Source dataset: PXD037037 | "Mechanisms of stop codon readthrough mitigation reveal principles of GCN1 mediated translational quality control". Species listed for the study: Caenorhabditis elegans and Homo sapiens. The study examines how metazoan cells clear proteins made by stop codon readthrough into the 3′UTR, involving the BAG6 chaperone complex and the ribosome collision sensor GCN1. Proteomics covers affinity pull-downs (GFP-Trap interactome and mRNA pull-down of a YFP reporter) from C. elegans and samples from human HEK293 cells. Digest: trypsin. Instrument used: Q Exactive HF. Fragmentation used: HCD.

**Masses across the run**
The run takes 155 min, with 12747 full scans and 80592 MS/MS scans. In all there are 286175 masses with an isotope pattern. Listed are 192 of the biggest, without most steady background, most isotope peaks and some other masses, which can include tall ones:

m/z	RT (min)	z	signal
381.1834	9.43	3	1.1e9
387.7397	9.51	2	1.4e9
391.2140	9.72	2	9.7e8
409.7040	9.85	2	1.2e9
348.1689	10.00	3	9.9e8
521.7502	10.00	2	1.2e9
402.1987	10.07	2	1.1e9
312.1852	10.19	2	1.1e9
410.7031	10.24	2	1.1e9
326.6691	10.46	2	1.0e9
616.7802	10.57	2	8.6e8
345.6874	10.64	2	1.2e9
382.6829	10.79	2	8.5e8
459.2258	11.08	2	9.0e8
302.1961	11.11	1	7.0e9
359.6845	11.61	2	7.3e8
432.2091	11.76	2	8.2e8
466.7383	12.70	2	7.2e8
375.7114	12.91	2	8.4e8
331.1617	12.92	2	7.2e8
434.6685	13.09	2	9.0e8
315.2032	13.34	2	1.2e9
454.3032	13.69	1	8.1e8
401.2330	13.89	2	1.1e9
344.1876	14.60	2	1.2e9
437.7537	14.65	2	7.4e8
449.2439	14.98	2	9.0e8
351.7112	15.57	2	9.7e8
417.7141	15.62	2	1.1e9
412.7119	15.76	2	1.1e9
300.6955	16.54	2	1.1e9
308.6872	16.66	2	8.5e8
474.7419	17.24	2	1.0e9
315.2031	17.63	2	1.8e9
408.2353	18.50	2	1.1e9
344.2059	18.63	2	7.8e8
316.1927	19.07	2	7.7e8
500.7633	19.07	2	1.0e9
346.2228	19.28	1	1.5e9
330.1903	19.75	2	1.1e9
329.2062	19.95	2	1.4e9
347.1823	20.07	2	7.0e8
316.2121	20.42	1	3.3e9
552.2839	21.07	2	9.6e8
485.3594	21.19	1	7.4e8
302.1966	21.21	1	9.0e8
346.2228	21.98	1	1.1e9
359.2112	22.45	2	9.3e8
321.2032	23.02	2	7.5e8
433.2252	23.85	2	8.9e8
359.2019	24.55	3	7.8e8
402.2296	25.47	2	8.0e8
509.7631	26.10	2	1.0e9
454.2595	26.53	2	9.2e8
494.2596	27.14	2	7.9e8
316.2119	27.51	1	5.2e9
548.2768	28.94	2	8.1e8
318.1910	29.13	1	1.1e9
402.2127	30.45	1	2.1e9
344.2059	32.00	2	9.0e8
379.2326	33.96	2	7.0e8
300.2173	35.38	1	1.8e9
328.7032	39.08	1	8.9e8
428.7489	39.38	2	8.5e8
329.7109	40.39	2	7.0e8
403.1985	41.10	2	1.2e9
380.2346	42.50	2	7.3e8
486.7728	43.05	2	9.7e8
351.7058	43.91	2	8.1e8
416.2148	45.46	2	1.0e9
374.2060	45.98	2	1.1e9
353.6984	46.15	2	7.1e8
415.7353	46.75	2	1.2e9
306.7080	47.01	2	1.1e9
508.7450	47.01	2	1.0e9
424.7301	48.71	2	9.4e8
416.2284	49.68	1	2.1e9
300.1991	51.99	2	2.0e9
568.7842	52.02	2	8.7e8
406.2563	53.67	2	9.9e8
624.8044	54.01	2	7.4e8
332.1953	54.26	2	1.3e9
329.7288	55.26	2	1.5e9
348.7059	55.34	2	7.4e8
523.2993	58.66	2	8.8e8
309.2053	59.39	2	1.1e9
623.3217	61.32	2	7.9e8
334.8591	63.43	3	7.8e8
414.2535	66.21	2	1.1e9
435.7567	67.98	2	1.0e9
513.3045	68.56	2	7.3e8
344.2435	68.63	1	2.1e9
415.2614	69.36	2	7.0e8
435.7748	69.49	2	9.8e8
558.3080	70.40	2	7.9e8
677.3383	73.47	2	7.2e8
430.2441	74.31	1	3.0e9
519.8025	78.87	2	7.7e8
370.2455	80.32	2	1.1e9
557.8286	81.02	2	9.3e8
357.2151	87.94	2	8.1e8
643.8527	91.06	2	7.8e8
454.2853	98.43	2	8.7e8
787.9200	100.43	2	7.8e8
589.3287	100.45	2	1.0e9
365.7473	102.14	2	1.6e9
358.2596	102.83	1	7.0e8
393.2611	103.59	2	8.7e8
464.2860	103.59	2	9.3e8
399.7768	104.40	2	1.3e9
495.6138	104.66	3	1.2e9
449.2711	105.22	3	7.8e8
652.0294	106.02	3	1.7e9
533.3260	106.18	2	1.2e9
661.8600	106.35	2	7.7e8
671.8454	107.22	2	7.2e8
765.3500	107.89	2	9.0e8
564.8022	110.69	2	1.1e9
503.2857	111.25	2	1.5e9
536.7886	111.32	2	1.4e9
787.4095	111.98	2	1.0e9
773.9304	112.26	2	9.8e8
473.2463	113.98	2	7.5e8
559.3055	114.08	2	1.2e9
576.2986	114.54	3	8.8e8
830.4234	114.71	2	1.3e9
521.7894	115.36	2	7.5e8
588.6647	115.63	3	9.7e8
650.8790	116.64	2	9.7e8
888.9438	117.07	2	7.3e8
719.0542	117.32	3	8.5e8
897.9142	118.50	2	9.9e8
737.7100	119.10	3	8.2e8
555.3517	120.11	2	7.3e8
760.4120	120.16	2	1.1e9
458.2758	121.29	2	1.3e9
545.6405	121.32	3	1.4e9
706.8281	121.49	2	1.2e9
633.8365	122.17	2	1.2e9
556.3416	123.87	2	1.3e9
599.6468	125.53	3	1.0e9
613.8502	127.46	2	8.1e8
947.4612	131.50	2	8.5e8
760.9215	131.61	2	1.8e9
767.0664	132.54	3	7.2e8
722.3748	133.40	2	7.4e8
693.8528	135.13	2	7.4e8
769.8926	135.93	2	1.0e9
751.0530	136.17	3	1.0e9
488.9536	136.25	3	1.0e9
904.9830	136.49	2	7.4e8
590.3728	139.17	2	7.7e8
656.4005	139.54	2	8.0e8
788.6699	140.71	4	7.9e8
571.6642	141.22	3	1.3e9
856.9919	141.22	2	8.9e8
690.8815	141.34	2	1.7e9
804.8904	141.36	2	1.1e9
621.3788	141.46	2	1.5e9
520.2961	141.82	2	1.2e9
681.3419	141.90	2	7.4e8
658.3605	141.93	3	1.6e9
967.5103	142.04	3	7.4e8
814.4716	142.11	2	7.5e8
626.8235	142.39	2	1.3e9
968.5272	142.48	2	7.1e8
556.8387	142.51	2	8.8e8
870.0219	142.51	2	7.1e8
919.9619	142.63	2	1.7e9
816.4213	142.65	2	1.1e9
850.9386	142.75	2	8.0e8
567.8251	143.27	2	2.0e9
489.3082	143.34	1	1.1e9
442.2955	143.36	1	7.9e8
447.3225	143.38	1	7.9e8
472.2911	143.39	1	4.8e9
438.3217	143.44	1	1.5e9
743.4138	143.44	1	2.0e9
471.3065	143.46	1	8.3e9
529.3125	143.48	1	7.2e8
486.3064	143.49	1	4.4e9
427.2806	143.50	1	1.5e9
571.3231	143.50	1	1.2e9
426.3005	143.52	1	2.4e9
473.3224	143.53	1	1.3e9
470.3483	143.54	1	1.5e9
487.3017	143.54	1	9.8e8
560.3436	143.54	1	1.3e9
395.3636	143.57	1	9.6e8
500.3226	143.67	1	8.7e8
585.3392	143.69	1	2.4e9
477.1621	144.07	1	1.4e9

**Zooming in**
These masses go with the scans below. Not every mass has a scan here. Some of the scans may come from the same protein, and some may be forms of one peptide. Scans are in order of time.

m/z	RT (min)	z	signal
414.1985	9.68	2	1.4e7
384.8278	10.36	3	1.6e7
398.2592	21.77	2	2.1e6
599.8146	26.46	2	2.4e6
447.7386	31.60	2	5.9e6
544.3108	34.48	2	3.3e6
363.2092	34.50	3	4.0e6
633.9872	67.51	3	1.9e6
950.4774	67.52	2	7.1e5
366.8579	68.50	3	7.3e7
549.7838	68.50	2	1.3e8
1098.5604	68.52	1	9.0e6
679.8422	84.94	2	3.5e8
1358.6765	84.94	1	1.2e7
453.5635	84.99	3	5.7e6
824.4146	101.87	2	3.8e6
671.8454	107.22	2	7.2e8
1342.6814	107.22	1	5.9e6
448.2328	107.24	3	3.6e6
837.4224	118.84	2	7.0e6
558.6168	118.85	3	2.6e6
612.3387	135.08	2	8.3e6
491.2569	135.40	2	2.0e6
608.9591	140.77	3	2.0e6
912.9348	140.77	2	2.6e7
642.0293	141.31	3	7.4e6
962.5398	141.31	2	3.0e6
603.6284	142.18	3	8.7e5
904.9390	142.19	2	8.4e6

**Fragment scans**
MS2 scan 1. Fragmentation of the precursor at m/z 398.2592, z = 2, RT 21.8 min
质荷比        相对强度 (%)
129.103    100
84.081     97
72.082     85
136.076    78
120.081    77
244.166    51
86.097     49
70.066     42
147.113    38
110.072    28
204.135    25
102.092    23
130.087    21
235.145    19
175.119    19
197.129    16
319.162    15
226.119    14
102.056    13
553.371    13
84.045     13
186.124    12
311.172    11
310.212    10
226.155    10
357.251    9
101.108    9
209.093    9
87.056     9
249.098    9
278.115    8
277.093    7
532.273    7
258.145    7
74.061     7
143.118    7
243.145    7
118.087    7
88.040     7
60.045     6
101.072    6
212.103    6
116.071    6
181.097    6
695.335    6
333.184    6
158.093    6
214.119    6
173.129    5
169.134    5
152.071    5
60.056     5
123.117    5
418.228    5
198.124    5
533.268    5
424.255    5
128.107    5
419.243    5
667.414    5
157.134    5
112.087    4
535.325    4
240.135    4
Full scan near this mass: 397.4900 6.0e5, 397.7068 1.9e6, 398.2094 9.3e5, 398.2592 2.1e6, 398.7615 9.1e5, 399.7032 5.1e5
Proposed peptides:
* KNPVLPK (fairly high)
Source protein: Large ribosomal subunit protein uL4 (rpl-4, O02056)
Interpreted peaks:
imm(P): 70.066
imm(V): 72.082
imm(K-NH3): 84.081
imm(L/I): 86.097
imm(N): 87.056
a1: 101.108
y1-H2O: 129.103
y1-NH3: 130.087
y1: 147.113
b2-NH3: 226.119
y2-H2O: 226.155
b2: 243.145
y2: 244.166
PVL internal: 310.212
NPV internal: 311.172
y3: 357.251
NPVL internal: 424.255
b5-NH3: 535.325
y5: 553.371
y6: 667.414

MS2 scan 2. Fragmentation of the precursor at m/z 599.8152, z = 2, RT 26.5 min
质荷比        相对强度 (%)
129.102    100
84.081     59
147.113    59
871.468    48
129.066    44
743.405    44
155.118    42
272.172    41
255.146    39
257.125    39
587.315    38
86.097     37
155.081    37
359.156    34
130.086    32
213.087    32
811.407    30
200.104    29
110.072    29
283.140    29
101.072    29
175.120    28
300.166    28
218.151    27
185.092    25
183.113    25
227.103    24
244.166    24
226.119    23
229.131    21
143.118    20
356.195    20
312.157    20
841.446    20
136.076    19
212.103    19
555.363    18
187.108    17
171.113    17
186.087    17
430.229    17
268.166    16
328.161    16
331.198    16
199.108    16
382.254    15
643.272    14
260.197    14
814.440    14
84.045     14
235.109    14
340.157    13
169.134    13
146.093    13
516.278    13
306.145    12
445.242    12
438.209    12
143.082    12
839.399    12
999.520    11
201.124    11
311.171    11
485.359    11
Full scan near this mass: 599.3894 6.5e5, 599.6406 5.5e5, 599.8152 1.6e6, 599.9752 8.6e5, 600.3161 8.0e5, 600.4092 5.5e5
Proposed peptides:
* GAAGAGAGVAANSPK (high)
Source protein: Uncharacterized protein (CELE_F36H12.4, O76717)
Interpreted peaks:
imm(K-NH3): 84.081
a2: 101.072
b2: 129.066
y1-H2O: 129.102
y1-NH3: 130.086
y1: 147.113
GAG internal: 186.087
b3: 200.104
a4: 229.131
y2: 244.166
b4: 257.125
a5: 300.166
b5: 328.161
y3: 331.198
VAAN internal: 356.195
b7-H2O: 438.209
y4: 445.242
y5: 516.278
y6: 587.315
y8: 743.405
y9: 814.440
y10: 871.468
y12: 999.520

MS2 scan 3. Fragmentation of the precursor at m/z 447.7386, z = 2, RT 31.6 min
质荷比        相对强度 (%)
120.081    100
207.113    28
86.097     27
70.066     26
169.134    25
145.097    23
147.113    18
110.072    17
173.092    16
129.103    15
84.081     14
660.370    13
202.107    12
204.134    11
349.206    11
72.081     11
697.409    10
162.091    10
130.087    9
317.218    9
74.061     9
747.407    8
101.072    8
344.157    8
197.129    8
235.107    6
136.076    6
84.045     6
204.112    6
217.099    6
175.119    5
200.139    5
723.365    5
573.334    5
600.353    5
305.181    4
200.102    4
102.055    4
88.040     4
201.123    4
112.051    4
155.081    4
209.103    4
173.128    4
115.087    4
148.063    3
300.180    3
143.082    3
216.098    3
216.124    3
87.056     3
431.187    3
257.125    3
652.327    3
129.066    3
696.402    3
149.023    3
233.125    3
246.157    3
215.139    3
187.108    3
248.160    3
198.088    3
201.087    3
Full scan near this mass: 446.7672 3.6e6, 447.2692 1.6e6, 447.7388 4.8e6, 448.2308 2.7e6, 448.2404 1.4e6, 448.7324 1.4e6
Proposed peptides:
* FSSGAQIGK (high)
Source protein: Hydroxysteroid dehydrogenase-like protein 2 (dhs-6, Q09979)
Interpreted peaks:
imm(Q-NH3): 84.045
imm(K-NH3): 84.081
imm(L/I): 86.097
imm(Q): 101.072
imm(F): 120.081
GA internal: 129.066
y1-H2O: 129.103
y1-NH3: 130.087
y1: 147.113
y2-NH3: 187.108
SGA-H2O internal: 198.088
AQ internal: 200.102
y2: 204.134
a2: 207.113
SGA internal: 216.098
b2-H2O: 217.099
b2: 235.107
GAQ internal: 257.125
y3: 317.218
SGAQ internal: 344.157
y6: 573.334
y7: 660.370
y8: 747.407

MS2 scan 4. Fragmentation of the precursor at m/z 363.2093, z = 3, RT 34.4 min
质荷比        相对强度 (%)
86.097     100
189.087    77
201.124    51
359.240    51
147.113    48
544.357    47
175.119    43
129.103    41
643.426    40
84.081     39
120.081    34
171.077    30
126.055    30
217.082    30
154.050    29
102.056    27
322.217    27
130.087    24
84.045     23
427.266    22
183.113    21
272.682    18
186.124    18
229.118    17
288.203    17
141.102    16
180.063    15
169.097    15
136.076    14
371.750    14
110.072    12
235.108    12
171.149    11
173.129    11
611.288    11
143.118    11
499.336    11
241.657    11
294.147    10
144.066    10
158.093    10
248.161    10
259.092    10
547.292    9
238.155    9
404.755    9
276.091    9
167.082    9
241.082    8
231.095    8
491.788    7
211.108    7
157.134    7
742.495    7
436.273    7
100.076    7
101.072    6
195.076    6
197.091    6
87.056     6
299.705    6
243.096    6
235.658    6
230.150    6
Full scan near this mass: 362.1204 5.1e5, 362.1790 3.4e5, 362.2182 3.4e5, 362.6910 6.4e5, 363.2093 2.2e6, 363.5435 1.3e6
Proposed peptides:
* SEEVVK[Carbamidomethyl]AIR (fairly high)
Source protein: Large ribosomal subunit protein uL4 (rpl-4, O02056)
Interpreted peaks:
imm(E-H2O): 84.045
imm(L/I): 86.097
imm(E): 102.056
y1-NH3: 158.093
y1: 175.119
a2: 189.087
EV-CO internal: 201.124
EV-H2O internal: 211.108
b2: 217.082
EV internal: 229.118
EE-H2O internal: 241.082
EE internal: 259.092
y4++: 272.682
y2: 288.203
y5++: 322.217
y3: 359.240
y6++: 371.750
y7-H2O++: 427.266
y7++: 436.273
y8-H2O++: 491.788
y4: 544.357
y5: 643.426
y6: 742.495

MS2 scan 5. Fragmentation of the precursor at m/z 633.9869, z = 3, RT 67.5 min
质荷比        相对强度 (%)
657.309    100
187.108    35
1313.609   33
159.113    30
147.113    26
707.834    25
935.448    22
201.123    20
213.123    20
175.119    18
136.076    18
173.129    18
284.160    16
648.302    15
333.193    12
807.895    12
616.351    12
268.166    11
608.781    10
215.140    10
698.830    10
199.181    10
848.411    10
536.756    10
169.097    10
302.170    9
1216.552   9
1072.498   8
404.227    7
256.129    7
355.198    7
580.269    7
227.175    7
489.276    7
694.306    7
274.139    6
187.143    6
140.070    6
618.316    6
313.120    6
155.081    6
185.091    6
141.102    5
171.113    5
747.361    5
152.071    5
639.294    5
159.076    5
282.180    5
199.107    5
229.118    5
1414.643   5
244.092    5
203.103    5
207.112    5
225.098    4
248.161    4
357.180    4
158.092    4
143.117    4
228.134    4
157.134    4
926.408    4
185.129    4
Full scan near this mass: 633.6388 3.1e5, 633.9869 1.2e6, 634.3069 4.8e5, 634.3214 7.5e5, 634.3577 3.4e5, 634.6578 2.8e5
Proposed peptides:
* VSVSITPGSHSTEESINR (high)
Source protein: MIP18 family protein F45G2.10 (F45G2.10, O62252)
Interpreted peaks:
PG internal: 155.081
y1-NH3: 158.092
a2: 159.113
b2-H2O: 169.097
TP-CO internal: 171.113
SI-CO internal: 173.129
y1: 175.119
b2: 187.108
IT-CO internal: 187.143
TP internal: 199.107
SI internal: 201.123
IT internal: 215.140
SH internal: 225.098
IN internal: 228.134
TPG internal: 256.129
b3-H2O: 268.166
SVS internal: 274.139
SIT-H2O internal: 284.160
SIT internal: 302.170
b4-H2O: 355.198
y4: 489.276
y9++: 536.756
y10++: 580.269
y11++: 608.781
y5: 618.316
y12-H2O++: 648.302
y12++: 657.309
y13-H2O++: 698.830
y13++: 707.834
y6: 747.361
y15++: 807.895
y7: 848.411
y8: 935.448
y9: 1072.498
y11: 1216.552
y12: 1313.609
y13: 1414.643

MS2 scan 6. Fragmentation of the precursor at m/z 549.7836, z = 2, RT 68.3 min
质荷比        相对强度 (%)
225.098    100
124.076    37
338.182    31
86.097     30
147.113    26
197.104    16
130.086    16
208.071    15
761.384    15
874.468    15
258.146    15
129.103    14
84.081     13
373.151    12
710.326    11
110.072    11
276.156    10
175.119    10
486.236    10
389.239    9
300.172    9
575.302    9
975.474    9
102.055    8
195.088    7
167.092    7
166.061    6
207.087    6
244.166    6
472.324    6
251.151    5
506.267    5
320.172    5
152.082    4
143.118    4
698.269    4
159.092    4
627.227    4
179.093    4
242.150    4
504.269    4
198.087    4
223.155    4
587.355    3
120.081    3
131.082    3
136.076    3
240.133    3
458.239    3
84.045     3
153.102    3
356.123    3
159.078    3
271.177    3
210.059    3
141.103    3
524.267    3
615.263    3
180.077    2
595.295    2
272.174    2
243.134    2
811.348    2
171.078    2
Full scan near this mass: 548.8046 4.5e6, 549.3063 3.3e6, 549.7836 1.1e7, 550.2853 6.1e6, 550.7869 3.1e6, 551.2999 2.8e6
Proposed peptides:
* SHLWADIEK (high)
Source protein: Large ribosomal subunit protein uL4 (rpl-4, O02056)
Interpreted peaks:
imm(E-H2O): 84.045
imm(K-NH3): 84.081
imm(L/I): 86.097
imm(E): 102.055
imm(H): 110.072
y1-H2O: 129.103
y1-NH3: 130.086
y1: 147.113
imm(W): 159.092
a2: 197.104
b2-H2O: 207.087
HL-CO internal: 223.155
b2: 225.098
IE internal: 243.134
HL internal: 251.151
y2-H2O: 258.146
LW-CO internal: 272.174
y2: 276.156
LW internal: 300.172
b3-H2O: 320.172
b3: 338.182
WAD internal: 373.151
y3: 389.239
LWAD internal: 486.236
y4: 504.269
y8++: 506.267
b4: 524.267
y5: 575.302
b5: 595.295
b6: 710.326
y6: 761.384
y7: 874.468

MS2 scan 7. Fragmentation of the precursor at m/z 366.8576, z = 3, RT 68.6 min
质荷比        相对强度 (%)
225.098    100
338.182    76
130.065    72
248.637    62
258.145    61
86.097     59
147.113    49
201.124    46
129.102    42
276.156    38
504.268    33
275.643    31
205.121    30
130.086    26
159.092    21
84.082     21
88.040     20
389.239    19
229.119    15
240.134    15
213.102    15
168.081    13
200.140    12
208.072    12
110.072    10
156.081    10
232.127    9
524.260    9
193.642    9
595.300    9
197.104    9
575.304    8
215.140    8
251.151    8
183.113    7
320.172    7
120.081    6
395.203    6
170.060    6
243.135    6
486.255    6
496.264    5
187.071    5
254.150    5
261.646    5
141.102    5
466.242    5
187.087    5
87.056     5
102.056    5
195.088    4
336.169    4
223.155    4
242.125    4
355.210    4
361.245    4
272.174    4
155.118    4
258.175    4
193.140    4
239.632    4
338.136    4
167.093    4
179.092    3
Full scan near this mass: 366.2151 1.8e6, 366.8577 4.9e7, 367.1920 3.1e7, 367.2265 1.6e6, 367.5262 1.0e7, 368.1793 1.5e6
Same neutral mass as scan 6, in a different charge state and at about the same time. Shared peaks include that scan's b3, b4, b5, y1, y2, y3, y4 and y5.
Proposed peptides:
* SHLWADIEK (high)
Source protein: Large ribosomal subunit protein uL4 (rpl-4, O02056)
Interpreted peaks:
imm(K-NH3): 84.082
imm(L/I): 86.097
imm(D): 88.040
imm(E): 102.056
imm(H): 110.072
y1-H2O: 129.102
y1-NH3: 130.086
y1: 147.113
imm(W): 159.092
AD internal: 187.071
a2: 197.104
DI-CO internal: 201.124
IE-CO internal: 215.140
HL-CO internal: 223.155
b2: 225.098
DI internal: 229.119
IE internal: 243.135
HL internal: 251.151
y2-H2O: 258.145
y2: 276.156
b3-H2O: 320.172
b3: 338.182
y3: 389.239
y4-H2O: 486.255
a4: 496.264
y4: 504.268
b4: 524.260
y5: 575.304
b5: 595.300

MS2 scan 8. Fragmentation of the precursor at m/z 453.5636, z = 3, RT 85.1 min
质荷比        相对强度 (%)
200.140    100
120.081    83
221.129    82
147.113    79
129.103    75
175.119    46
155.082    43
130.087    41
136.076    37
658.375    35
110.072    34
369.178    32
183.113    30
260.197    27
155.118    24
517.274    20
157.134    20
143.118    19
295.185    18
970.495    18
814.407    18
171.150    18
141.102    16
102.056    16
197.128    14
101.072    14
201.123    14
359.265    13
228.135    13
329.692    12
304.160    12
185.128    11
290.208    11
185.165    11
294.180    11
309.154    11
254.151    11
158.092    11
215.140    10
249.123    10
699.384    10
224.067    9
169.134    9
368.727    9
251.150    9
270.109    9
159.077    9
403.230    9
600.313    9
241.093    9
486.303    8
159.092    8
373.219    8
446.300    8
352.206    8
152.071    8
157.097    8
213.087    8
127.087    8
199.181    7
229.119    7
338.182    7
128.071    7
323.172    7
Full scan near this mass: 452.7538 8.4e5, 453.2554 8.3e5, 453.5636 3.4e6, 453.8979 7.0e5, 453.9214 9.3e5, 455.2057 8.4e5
Proposed peptides:
* NIPGVDVM[Oxidation]NVER (fairly high)
Source protein: Large ribosomal subunit protein uL4 (rpl-4, O02056)
Interpreted peaks:
imm(E): 102.056
y1-NH3: 158.092
y1: 175.119
a2: 200.140
b2: 228.135
y2: 304.160
y3: 403.230
y4: 517.274
y5-CH4SO: 600.313
y6-CH4SO: 699.384
y7-CH4SO: 814.407
y9-CH4SO: 970.495

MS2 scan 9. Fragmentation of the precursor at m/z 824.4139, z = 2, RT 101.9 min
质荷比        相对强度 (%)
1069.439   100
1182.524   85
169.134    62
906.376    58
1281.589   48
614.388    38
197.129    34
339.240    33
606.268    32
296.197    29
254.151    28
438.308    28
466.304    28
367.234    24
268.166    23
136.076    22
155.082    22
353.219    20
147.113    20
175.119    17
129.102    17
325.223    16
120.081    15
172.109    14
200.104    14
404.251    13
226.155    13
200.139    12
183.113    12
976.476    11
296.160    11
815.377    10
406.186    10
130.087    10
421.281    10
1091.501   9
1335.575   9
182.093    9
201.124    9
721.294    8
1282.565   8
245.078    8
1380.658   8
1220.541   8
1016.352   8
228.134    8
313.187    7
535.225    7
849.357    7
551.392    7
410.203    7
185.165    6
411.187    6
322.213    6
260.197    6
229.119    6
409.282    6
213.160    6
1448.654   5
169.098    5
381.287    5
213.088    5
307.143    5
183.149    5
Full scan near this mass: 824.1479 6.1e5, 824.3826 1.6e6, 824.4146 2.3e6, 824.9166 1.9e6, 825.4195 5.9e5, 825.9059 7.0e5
Proposed peptides:
* LGPVVIYGQDAEC[Carbamidomethyl]AR (high)
Source protein: Large ribosomal subunit protein uL4 (rpl-4, O02056)
Interpreted peaks:
imm(Y): 136.076
GP internal: 155.082
PV-CO internal: 169.134
y1: 175.119
VI-CO internal: 185.165
PV internal: 197.129
VI internal: 213.160
GPV internal: 254.151
b3: 268.166
PVV internal: 296.197
a4: 339.240
GPVV internal: 353.219
b4: 367.234
y3: 406.186
PVVI internal: 409.282
a5: 438.308
b5: 466.304
y4: 535.225
y5: 606.268
y6: 721.294
y7: 849.357
y8: 906.376
y9: 1069.439
y10: 1182.524
y11: 1281.589
y12: 1380.658

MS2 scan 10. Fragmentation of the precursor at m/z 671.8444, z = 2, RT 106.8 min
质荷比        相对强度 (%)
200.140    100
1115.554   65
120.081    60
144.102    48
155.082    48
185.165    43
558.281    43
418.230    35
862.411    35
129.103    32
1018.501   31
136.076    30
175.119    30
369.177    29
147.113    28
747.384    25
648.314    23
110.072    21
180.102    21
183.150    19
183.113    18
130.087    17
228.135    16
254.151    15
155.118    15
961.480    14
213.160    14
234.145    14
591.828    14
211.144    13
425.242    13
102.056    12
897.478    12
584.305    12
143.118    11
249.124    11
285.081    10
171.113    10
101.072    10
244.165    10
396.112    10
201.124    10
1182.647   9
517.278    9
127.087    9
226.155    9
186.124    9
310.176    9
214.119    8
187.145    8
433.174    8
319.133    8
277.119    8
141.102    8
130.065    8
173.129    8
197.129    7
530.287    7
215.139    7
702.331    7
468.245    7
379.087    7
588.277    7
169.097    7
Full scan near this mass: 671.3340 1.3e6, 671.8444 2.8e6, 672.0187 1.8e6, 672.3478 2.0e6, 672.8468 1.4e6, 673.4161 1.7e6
Relative to scan 8, this peptide measures about 15.99 Da lighter. Shared peaks include scan 8's b2, y1 and y4.
Proposed peptides:
* NIPGVDVMNVER (high)
Source protein: Large ribosomal subunit protein uL4 (rpl-4, O02056)
Interpreted peaks:
imm(E): 102.056
y1: 175.119
a2: 200.140
b2: 228.135
PGV internal: 254.151
PGVD internal: 369.177
PGVDV internal: 468.245
y4: 517.278
y10++: 558.281
y5: 648.314
y6: 747.384
y7: 862.411
y8: 961.480
y9: 1018.501
y10: 1115.554

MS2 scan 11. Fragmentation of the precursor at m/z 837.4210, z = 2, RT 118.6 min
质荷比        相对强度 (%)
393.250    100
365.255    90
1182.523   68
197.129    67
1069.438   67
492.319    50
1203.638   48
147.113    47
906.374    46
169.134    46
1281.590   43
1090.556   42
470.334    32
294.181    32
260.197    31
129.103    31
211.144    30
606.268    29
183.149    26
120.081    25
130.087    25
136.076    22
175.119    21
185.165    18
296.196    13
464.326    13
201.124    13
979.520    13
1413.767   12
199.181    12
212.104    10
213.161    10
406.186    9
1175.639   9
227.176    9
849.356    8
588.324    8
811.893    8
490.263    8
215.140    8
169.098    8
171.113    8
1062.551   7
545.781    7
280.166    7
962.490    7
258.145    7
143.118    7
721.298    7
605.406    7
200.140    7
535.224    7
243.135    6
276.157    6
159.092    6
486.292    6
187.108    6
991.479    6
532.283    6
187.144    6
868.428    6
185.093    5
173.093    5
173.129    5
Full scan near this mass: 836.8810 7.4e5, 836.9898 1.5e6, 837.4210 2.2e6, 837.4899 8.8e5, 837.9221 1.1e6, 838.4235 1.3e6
Compared with scan 9, this peptide measures about 26.01 Da heavier. Recurring here: that scan's y3, y5, y6, y7, y8, y9, y10 and y11. Shifted by that mass: scan 9's b3 to 294.181, b4 to 393.250, b5 to 492.319.
Proposed peptides:
* [Delta:H(2)C(2)]-LGPVVIYGQDAEC[Carbamidomethyl]AR (fairly high)
Source protein: Large ribosomal subunit protein uL4 (rpl-4, O02056)
Interpreted peaks:
imm(Y): 136.076
a2: 169.134
y1: 175.119
VI-CO internal: 185.165
b2: 197.129
VI internal: 213.161
b3: 294.181
PVV internal: 296.196
a4: 365.255
b4: 393.250
y3: 406.186
a5: 464.326
b5: 492.319
b6: 605.406
y5: 606.268
y6: 721.298
y7: 849.356
y8: 906.374
y9: 1069.438
y10: 1182.523
y11: 1281.590

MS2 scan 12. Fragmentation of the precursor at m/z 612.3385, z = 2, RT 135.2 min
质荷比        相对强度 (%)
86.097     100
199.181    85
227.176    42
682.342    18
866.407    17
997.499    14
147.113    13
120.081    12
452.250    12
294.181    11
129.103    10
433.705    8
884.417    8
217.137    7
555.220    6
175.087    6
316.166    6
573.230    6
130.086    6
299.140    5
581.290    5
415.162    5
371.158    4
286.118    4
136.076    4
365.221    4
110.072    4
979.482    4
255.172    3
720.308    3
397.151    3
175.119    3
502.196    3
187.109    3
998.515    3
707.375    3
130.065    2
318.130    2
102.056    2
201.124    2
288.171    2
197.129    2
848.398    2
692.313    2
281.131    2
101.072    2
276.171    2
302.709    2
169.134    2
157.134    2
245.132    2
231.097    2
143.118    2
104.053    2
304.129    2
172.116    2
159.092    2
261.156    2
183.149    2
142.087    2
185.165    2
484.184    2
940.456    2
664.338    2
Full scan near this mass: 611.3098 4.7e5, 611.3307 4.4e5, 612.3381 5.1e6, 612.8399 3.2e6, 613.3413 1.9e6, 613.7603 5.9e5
Proposed peptides:
* LIIW[Oxidation]TESAFK (fairly high)
Source protein: Large ribosomal subunit protein uL4 (rpl-4, O02056)
Interpreted peaks:
imm(L/I): 86.097
imm(E): 102.056
imm(F): 120.081
y1-H2O: 129.103
y1-NH3: 130.086
y1: 147.113
imm(W): 159.092
a2: 199.181
b2: 227.176
TE internal: 231.097
y2-H2O: 276.171
W[Oxidation]T-H2O internal: 286.118
IW[Oxidation]-CO internal: 288.171
y2: 294.181
W[Oxidation]T internal: 304.129
IW[Oxidation] internal: 316.166
TES internal: 318.130
y3: 365.221
y7-H2O++: 433.705
y4: 452.250
y5: 581.290
y6: 682.342
y7-H2O: 866.407
y7: 884.417
y8-H2O: 979.482
y8: 997.499

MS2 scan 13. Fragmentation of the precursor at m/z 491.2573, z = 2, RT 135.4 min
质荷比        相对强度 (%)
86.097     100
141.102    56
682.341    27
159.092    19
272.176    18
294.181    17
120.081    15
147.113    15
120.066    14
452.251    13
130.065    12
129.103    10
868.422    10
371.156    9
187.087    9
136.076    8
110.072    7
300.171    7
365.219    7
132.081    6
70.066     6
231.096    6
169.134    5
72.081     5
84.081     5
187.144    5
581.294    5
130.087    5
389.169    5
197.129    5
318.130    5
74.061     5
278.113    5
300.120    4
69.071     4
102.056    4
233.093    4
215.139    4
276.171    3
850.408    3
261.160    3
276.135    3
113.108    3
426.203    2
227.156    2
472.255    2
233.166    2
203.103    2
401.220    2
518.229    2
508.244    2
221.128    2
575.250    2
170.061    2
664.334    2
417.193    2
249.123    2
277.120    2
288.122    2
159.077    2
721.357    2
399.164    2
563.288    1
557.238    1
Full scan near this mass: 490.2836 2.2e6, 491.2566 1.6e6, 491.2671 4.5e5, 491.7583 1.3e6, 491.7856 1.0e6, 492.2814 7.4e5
Compared with scan 12, this peptide measures about 242.16 Da lighter. Recurring here: that scan's y1, y2, y3, y4, y5 and y6.
Proposed peptides:
* IWTESAFK (high)
Source protein: Large ribosomal subunit protein uL4 (rpl-4, O02056)
Interpreted peaks:
imm(T): 74.061
imm(K-NH3): 84.081
imm(L/I): 86.097
imm(E): 102.056
imm(F): 120.081
y1-H2O: 129.103
y1-NH3: 130.087
y1: 147.113
SA internal: 159.077
imm(W): 159.092
TE-CO internal: 203.103
TE internal: 231.096
a2: 272.176
y2-H2O: 276.171
ESA internal: 288.122
y2: 294.181
TES-H2O internal: 300.120
b2: 300.171
TES internal: 318.130
y3: 365.219
TESA internal: 389.169
b3: 401.220
y7-NH3++: 426.203
y4: 452.251
y5-H2O: 563.288
y5: 581.294
y6-H2O: 664.334
y6: 682.341
y7-H2O: 850.408
y7: 868.422

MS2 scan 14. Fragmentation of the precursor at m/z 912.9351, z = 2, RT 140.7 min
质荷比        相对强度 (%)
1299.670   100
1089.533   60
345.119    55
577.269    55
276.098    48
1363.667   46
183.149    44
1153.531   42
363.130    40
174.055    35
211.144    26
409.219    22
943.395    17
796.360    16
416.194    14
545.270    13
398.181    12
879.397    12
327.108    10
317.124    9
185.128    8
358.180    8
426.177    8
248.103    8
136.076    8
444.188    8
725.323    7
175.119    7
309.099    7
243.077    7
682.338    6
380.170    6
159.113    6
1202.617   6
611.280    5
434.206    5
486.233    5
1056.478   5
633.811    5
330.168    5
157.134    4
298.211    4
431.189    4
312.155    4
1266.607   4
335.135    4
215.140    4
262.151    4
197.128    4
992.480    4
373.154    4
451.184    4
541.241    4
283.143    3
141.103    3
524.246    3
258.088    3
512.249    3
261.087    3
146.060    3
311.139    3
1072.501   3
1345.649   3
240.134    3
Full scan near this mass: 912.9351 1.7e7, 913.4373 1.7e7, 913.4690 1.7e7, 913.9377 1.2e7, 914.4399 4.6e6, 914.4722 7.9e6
Proposed peptides:
* GW[Dioxidation]SVPLPIM[Oxidation]ANSDFSR (fairly high)
Source protein: Large ribosomal subunit protein uL4 (rpl-4, O02056)
Interpreted peaks:
y1: 175.119
PL-CO internal: 183.149
VP internal: 197.128
PL internal: 211.144
a2: 248.103
b2-H2O: 258.088
y2: 262.151
b2: 276.098
a3: 335.135
b3-H2O: 345.119
PIM[Oxidation] internal: 358.180
b3: 363.130
y3: 409.219
b4-H2O: 444.188
y4: 524.246
b5-H2O: 541.241
y10-CH4SO++: 545.270
y10++: 577.269
y5: 611.280
y11++: 633.811
y12++: 682.338
y6: 725.323
y7: 796.360
y8-CH4SO: 879.397
y8: 943.395
y9-CH4SO: 992.480
y9: 1056.478
y10-CH4SO: 1089.533
y10: 1153.531
y11-CH4SO: 1202.617
y11: 1266.607
y12-CH4SO: 1299.670
y12-H2O: 1345.649
y12: 1363.667

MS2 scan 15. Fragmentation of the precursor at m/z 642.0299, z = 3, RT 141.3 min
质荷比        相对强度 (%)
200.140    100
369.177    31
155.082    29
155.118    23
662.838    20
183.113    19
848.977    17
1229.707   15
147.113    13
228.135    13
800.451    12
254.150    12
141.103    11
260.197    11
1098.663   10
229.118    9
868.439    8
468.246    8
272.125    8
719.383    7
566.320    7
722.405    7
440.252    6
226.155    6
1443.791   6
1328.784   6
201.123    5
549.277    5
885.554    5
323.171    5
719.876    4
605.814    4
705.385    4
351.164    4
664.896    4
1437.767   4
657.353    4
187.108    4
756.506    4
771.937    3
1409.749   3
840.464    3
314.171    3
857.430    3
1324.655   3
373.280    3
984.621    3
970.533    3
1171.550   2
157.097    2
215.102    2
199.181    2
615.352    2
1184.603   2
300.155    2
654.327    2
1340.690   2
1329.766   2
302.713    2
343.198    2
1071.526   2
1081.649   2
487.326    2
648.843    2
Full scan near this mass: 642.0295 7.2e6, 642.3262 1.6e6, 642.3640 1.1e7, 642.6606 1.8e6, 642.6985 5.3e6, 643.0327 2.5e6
Relative to scan 10, this peptide measures about 581.39 Da heavier. Recurring here: that scan's b2. Shifted by that mass: that scan's y1 to 756.506 (y6 here), y4 to 1098.663 (y9 here), y5 to 1229.707 (y10 here), y6 to 1328.784 (y11 here), y7 to 1443.791 (y12 here).
Proposed peptides:
* NIPGVDVMNVERLNLLK (high)
Source protein: Large ribosomal subunit protein uL4 (rpl-4, O02056)
Interpreted peaks:
y1: 147.113
PG internal: 155.082
GV internal: 157.097
VD-CO internal: 187.108
a2: 200.140
VE-CO internal: 201.123
VD internal: 215.102
b2: 228.135
VE internal: 229.118
PGV internal: 254.150
y2: 260.197
GVD internal: 272.125
VDV internal: 314.171
PGVD internal: 369.177
y3: 373.280
PGVDV internal: 468.246
y4: 487.326
y15+++: 566.320
y10++: 615.352
b12-NH3++: 654.327
b12++: 662.838
y11++: 664.896
b13++: 719.383
y12++: 722.405
y6: 756.506
y13++: 771.937
y14++: 800.451
y15-NH3++: 840.464
y15++: 848.977
y7: 885.554
y8: 984.621
y9-NH3: 1081.649
y9: 1098.663
y10: 1229.707
b12: 1324.655
y11: 1328.784
b13: 1437.767
y12: 1443.791

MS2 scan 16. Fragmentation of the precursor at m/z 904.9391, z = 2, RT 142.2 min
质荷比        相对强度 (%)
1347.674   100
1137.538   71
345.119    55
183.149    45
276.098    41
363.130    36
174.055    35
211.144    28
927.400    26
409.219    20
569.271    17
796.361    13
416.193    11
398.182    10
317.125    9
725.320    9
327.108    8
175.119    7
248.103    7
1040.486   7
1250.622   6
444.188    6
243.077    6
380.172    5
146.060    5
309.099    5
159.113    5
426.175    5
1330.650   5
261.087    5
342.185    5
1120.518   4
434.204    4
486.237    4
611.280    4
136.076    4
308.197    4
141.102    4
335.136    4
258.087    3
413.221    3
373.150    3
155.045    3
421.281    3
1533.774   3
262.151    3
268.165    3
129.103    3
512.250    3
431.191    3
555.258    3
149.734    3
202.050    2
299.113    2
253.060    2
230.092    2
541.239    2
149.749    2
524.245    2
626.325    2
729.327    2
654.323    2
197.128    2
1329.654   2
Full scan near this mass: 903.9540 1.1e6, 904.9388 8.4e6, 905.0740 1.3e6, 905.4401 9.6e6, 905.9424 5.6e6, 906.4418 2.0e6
Relative to scan 14, the neutral mass is about 15.99 Da lighter. Shared peaks include scan 14's b3, y1, y2, y3, y4, y5, y6 and y7. Shifted by that mass, divided by the ion's charge: that scan's y8 to 927.400, y9 to 1040.486, y10 to 1137.538, y10++ to 569.271, y11 to 1250.622.
Proposed peptides:
* GW[Dioxidation]SVPLPIMANSDFSR (fairly high)
Source protein: Large ribosomal subunit protein uL4 (rpl-4, O02056)
Interpreted peaks:
y1: 175.119
PL-CO internal: 183.149
VP internal: 197.128
PL internal: 211.144
a2: 248.103
b2-H2O: 258.087
y2: 262.151
b2: 276.098
PLP internal: 308.197
a3: 335.136
PIM internal: 342.185
b3-H2O: 345.119
b3: 363.130
y3: 409.219
PIMA internal: 413.221
PLPI internal: 421.281
b4-H2O: 444.188
y4: 524.245
b5-H2O: 541.239
y10++: 569.271
y5: 611.280
b6-H2O: 654.323
y6: 725.320
y7: 796.361
y8: 927.400
y9: 1040.486
y10-NH3: 1120.518
y10: 1137.538
y11: 1250.622
y12-H2O: 1329.654
y12-NH3: 1330.650
y12: 1347.674
y14: 1533.774

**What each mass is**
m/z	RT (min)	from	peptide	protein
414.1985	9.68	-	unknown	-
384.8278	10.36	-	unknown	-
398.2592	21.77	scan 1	KNPVLPK	rpl-4
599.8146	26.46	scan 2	GAAGAGAGVAANSPK	Uncharacterized protein (O76717)
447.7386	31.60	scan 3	FSSGAQIGK	dhs-6
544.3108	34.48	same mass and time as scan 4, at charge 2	SEEVVK[Carbamidomethyl]AIR	rpl-4
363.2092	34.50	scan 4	SEEVVK[Carbamidomethyl]AIR	rpl-4
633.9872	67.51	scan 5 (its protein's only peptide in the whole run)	VSVSITPGSHSTEESINR	F45G2.10 (rests on one peptide)
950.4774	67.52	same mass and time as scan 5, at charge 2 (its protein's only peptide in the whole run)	VSVSITPGSHSTEESINR	F45G2.10 (rests on one peptide)
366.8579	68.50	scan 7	SHLWADIEK	rpl-4
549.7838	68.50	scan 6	SHLWADIEK	rpl-4
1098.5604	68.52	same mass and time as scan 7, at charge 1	SHLWADIEK	rpl-4
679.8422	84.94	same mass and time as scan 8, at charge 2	NIPGVDVM[Oxidation]NVER	rpl-4
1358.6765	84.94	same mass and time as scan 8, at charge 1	NIPGVDVM[Oxidation]NVER	rpl-4
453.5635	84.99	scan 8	NIPGVDVM[Oxidation]NVER	rpl-4
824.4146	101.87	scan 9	LGPVVIYGQDAEC[Carbamidomethyl]AR	rpl-4
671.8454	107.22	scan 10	NIPGVDVMNVER	rpl-4
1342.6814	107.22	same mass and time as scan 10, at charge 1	NIPGVDVMNVER	rpl-4
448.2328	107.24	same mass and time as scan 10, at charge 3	NIPGVDVMNVER	rpl-4
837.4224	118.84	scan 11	[Delta:H(2)C(2)]-LGPVVIYGQDAEC[Carbamidomethyl]AR	rpl-4
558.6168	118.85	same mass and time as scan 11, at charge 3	[Delta:H(2)C(2)]-LGPVVIYGQDAEC[Carbamidomethyl]AR	rpl-4
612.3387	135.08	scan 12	LIIW[Oxidation]TESAFK	rpl-4
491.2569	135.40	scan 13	IWTESAFK	rpl-4
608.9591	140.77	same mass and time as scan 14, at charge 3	GW[Dioxidation]SVPLPIM[Oxidation]ANSDFSR	rpl-4
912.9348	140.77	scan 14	GW[Dioxidation]SVPLPIM[Oxidation]ANSDFSR	rpl-4
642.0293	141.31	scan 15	NIPGVDVMNVERLNLLK	rpl-4
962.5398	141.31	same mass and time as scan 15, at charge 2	NIPGVDVMNVERLNLLK	rpl-4
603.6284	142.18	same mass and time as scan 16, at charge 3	GW[Dioxidation]SVPLPIMANSDFSR	rpl-4
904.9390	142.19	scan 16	GW[Dioxidation]SVPLPIMANSDFSR	rpl-4

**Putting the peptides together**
- Scans 1, 4, 6, 7, 8, 9, 10, 11, 12, 13, 14, 15 and 16: 9 peptides of Large ribosomal subunit protein uL4 (rpl-4, O02056). These scans cover residues 173-181, 204-218, 222-238, 248-257, 276-291, 295-303 and 307-313 of its 345 residues.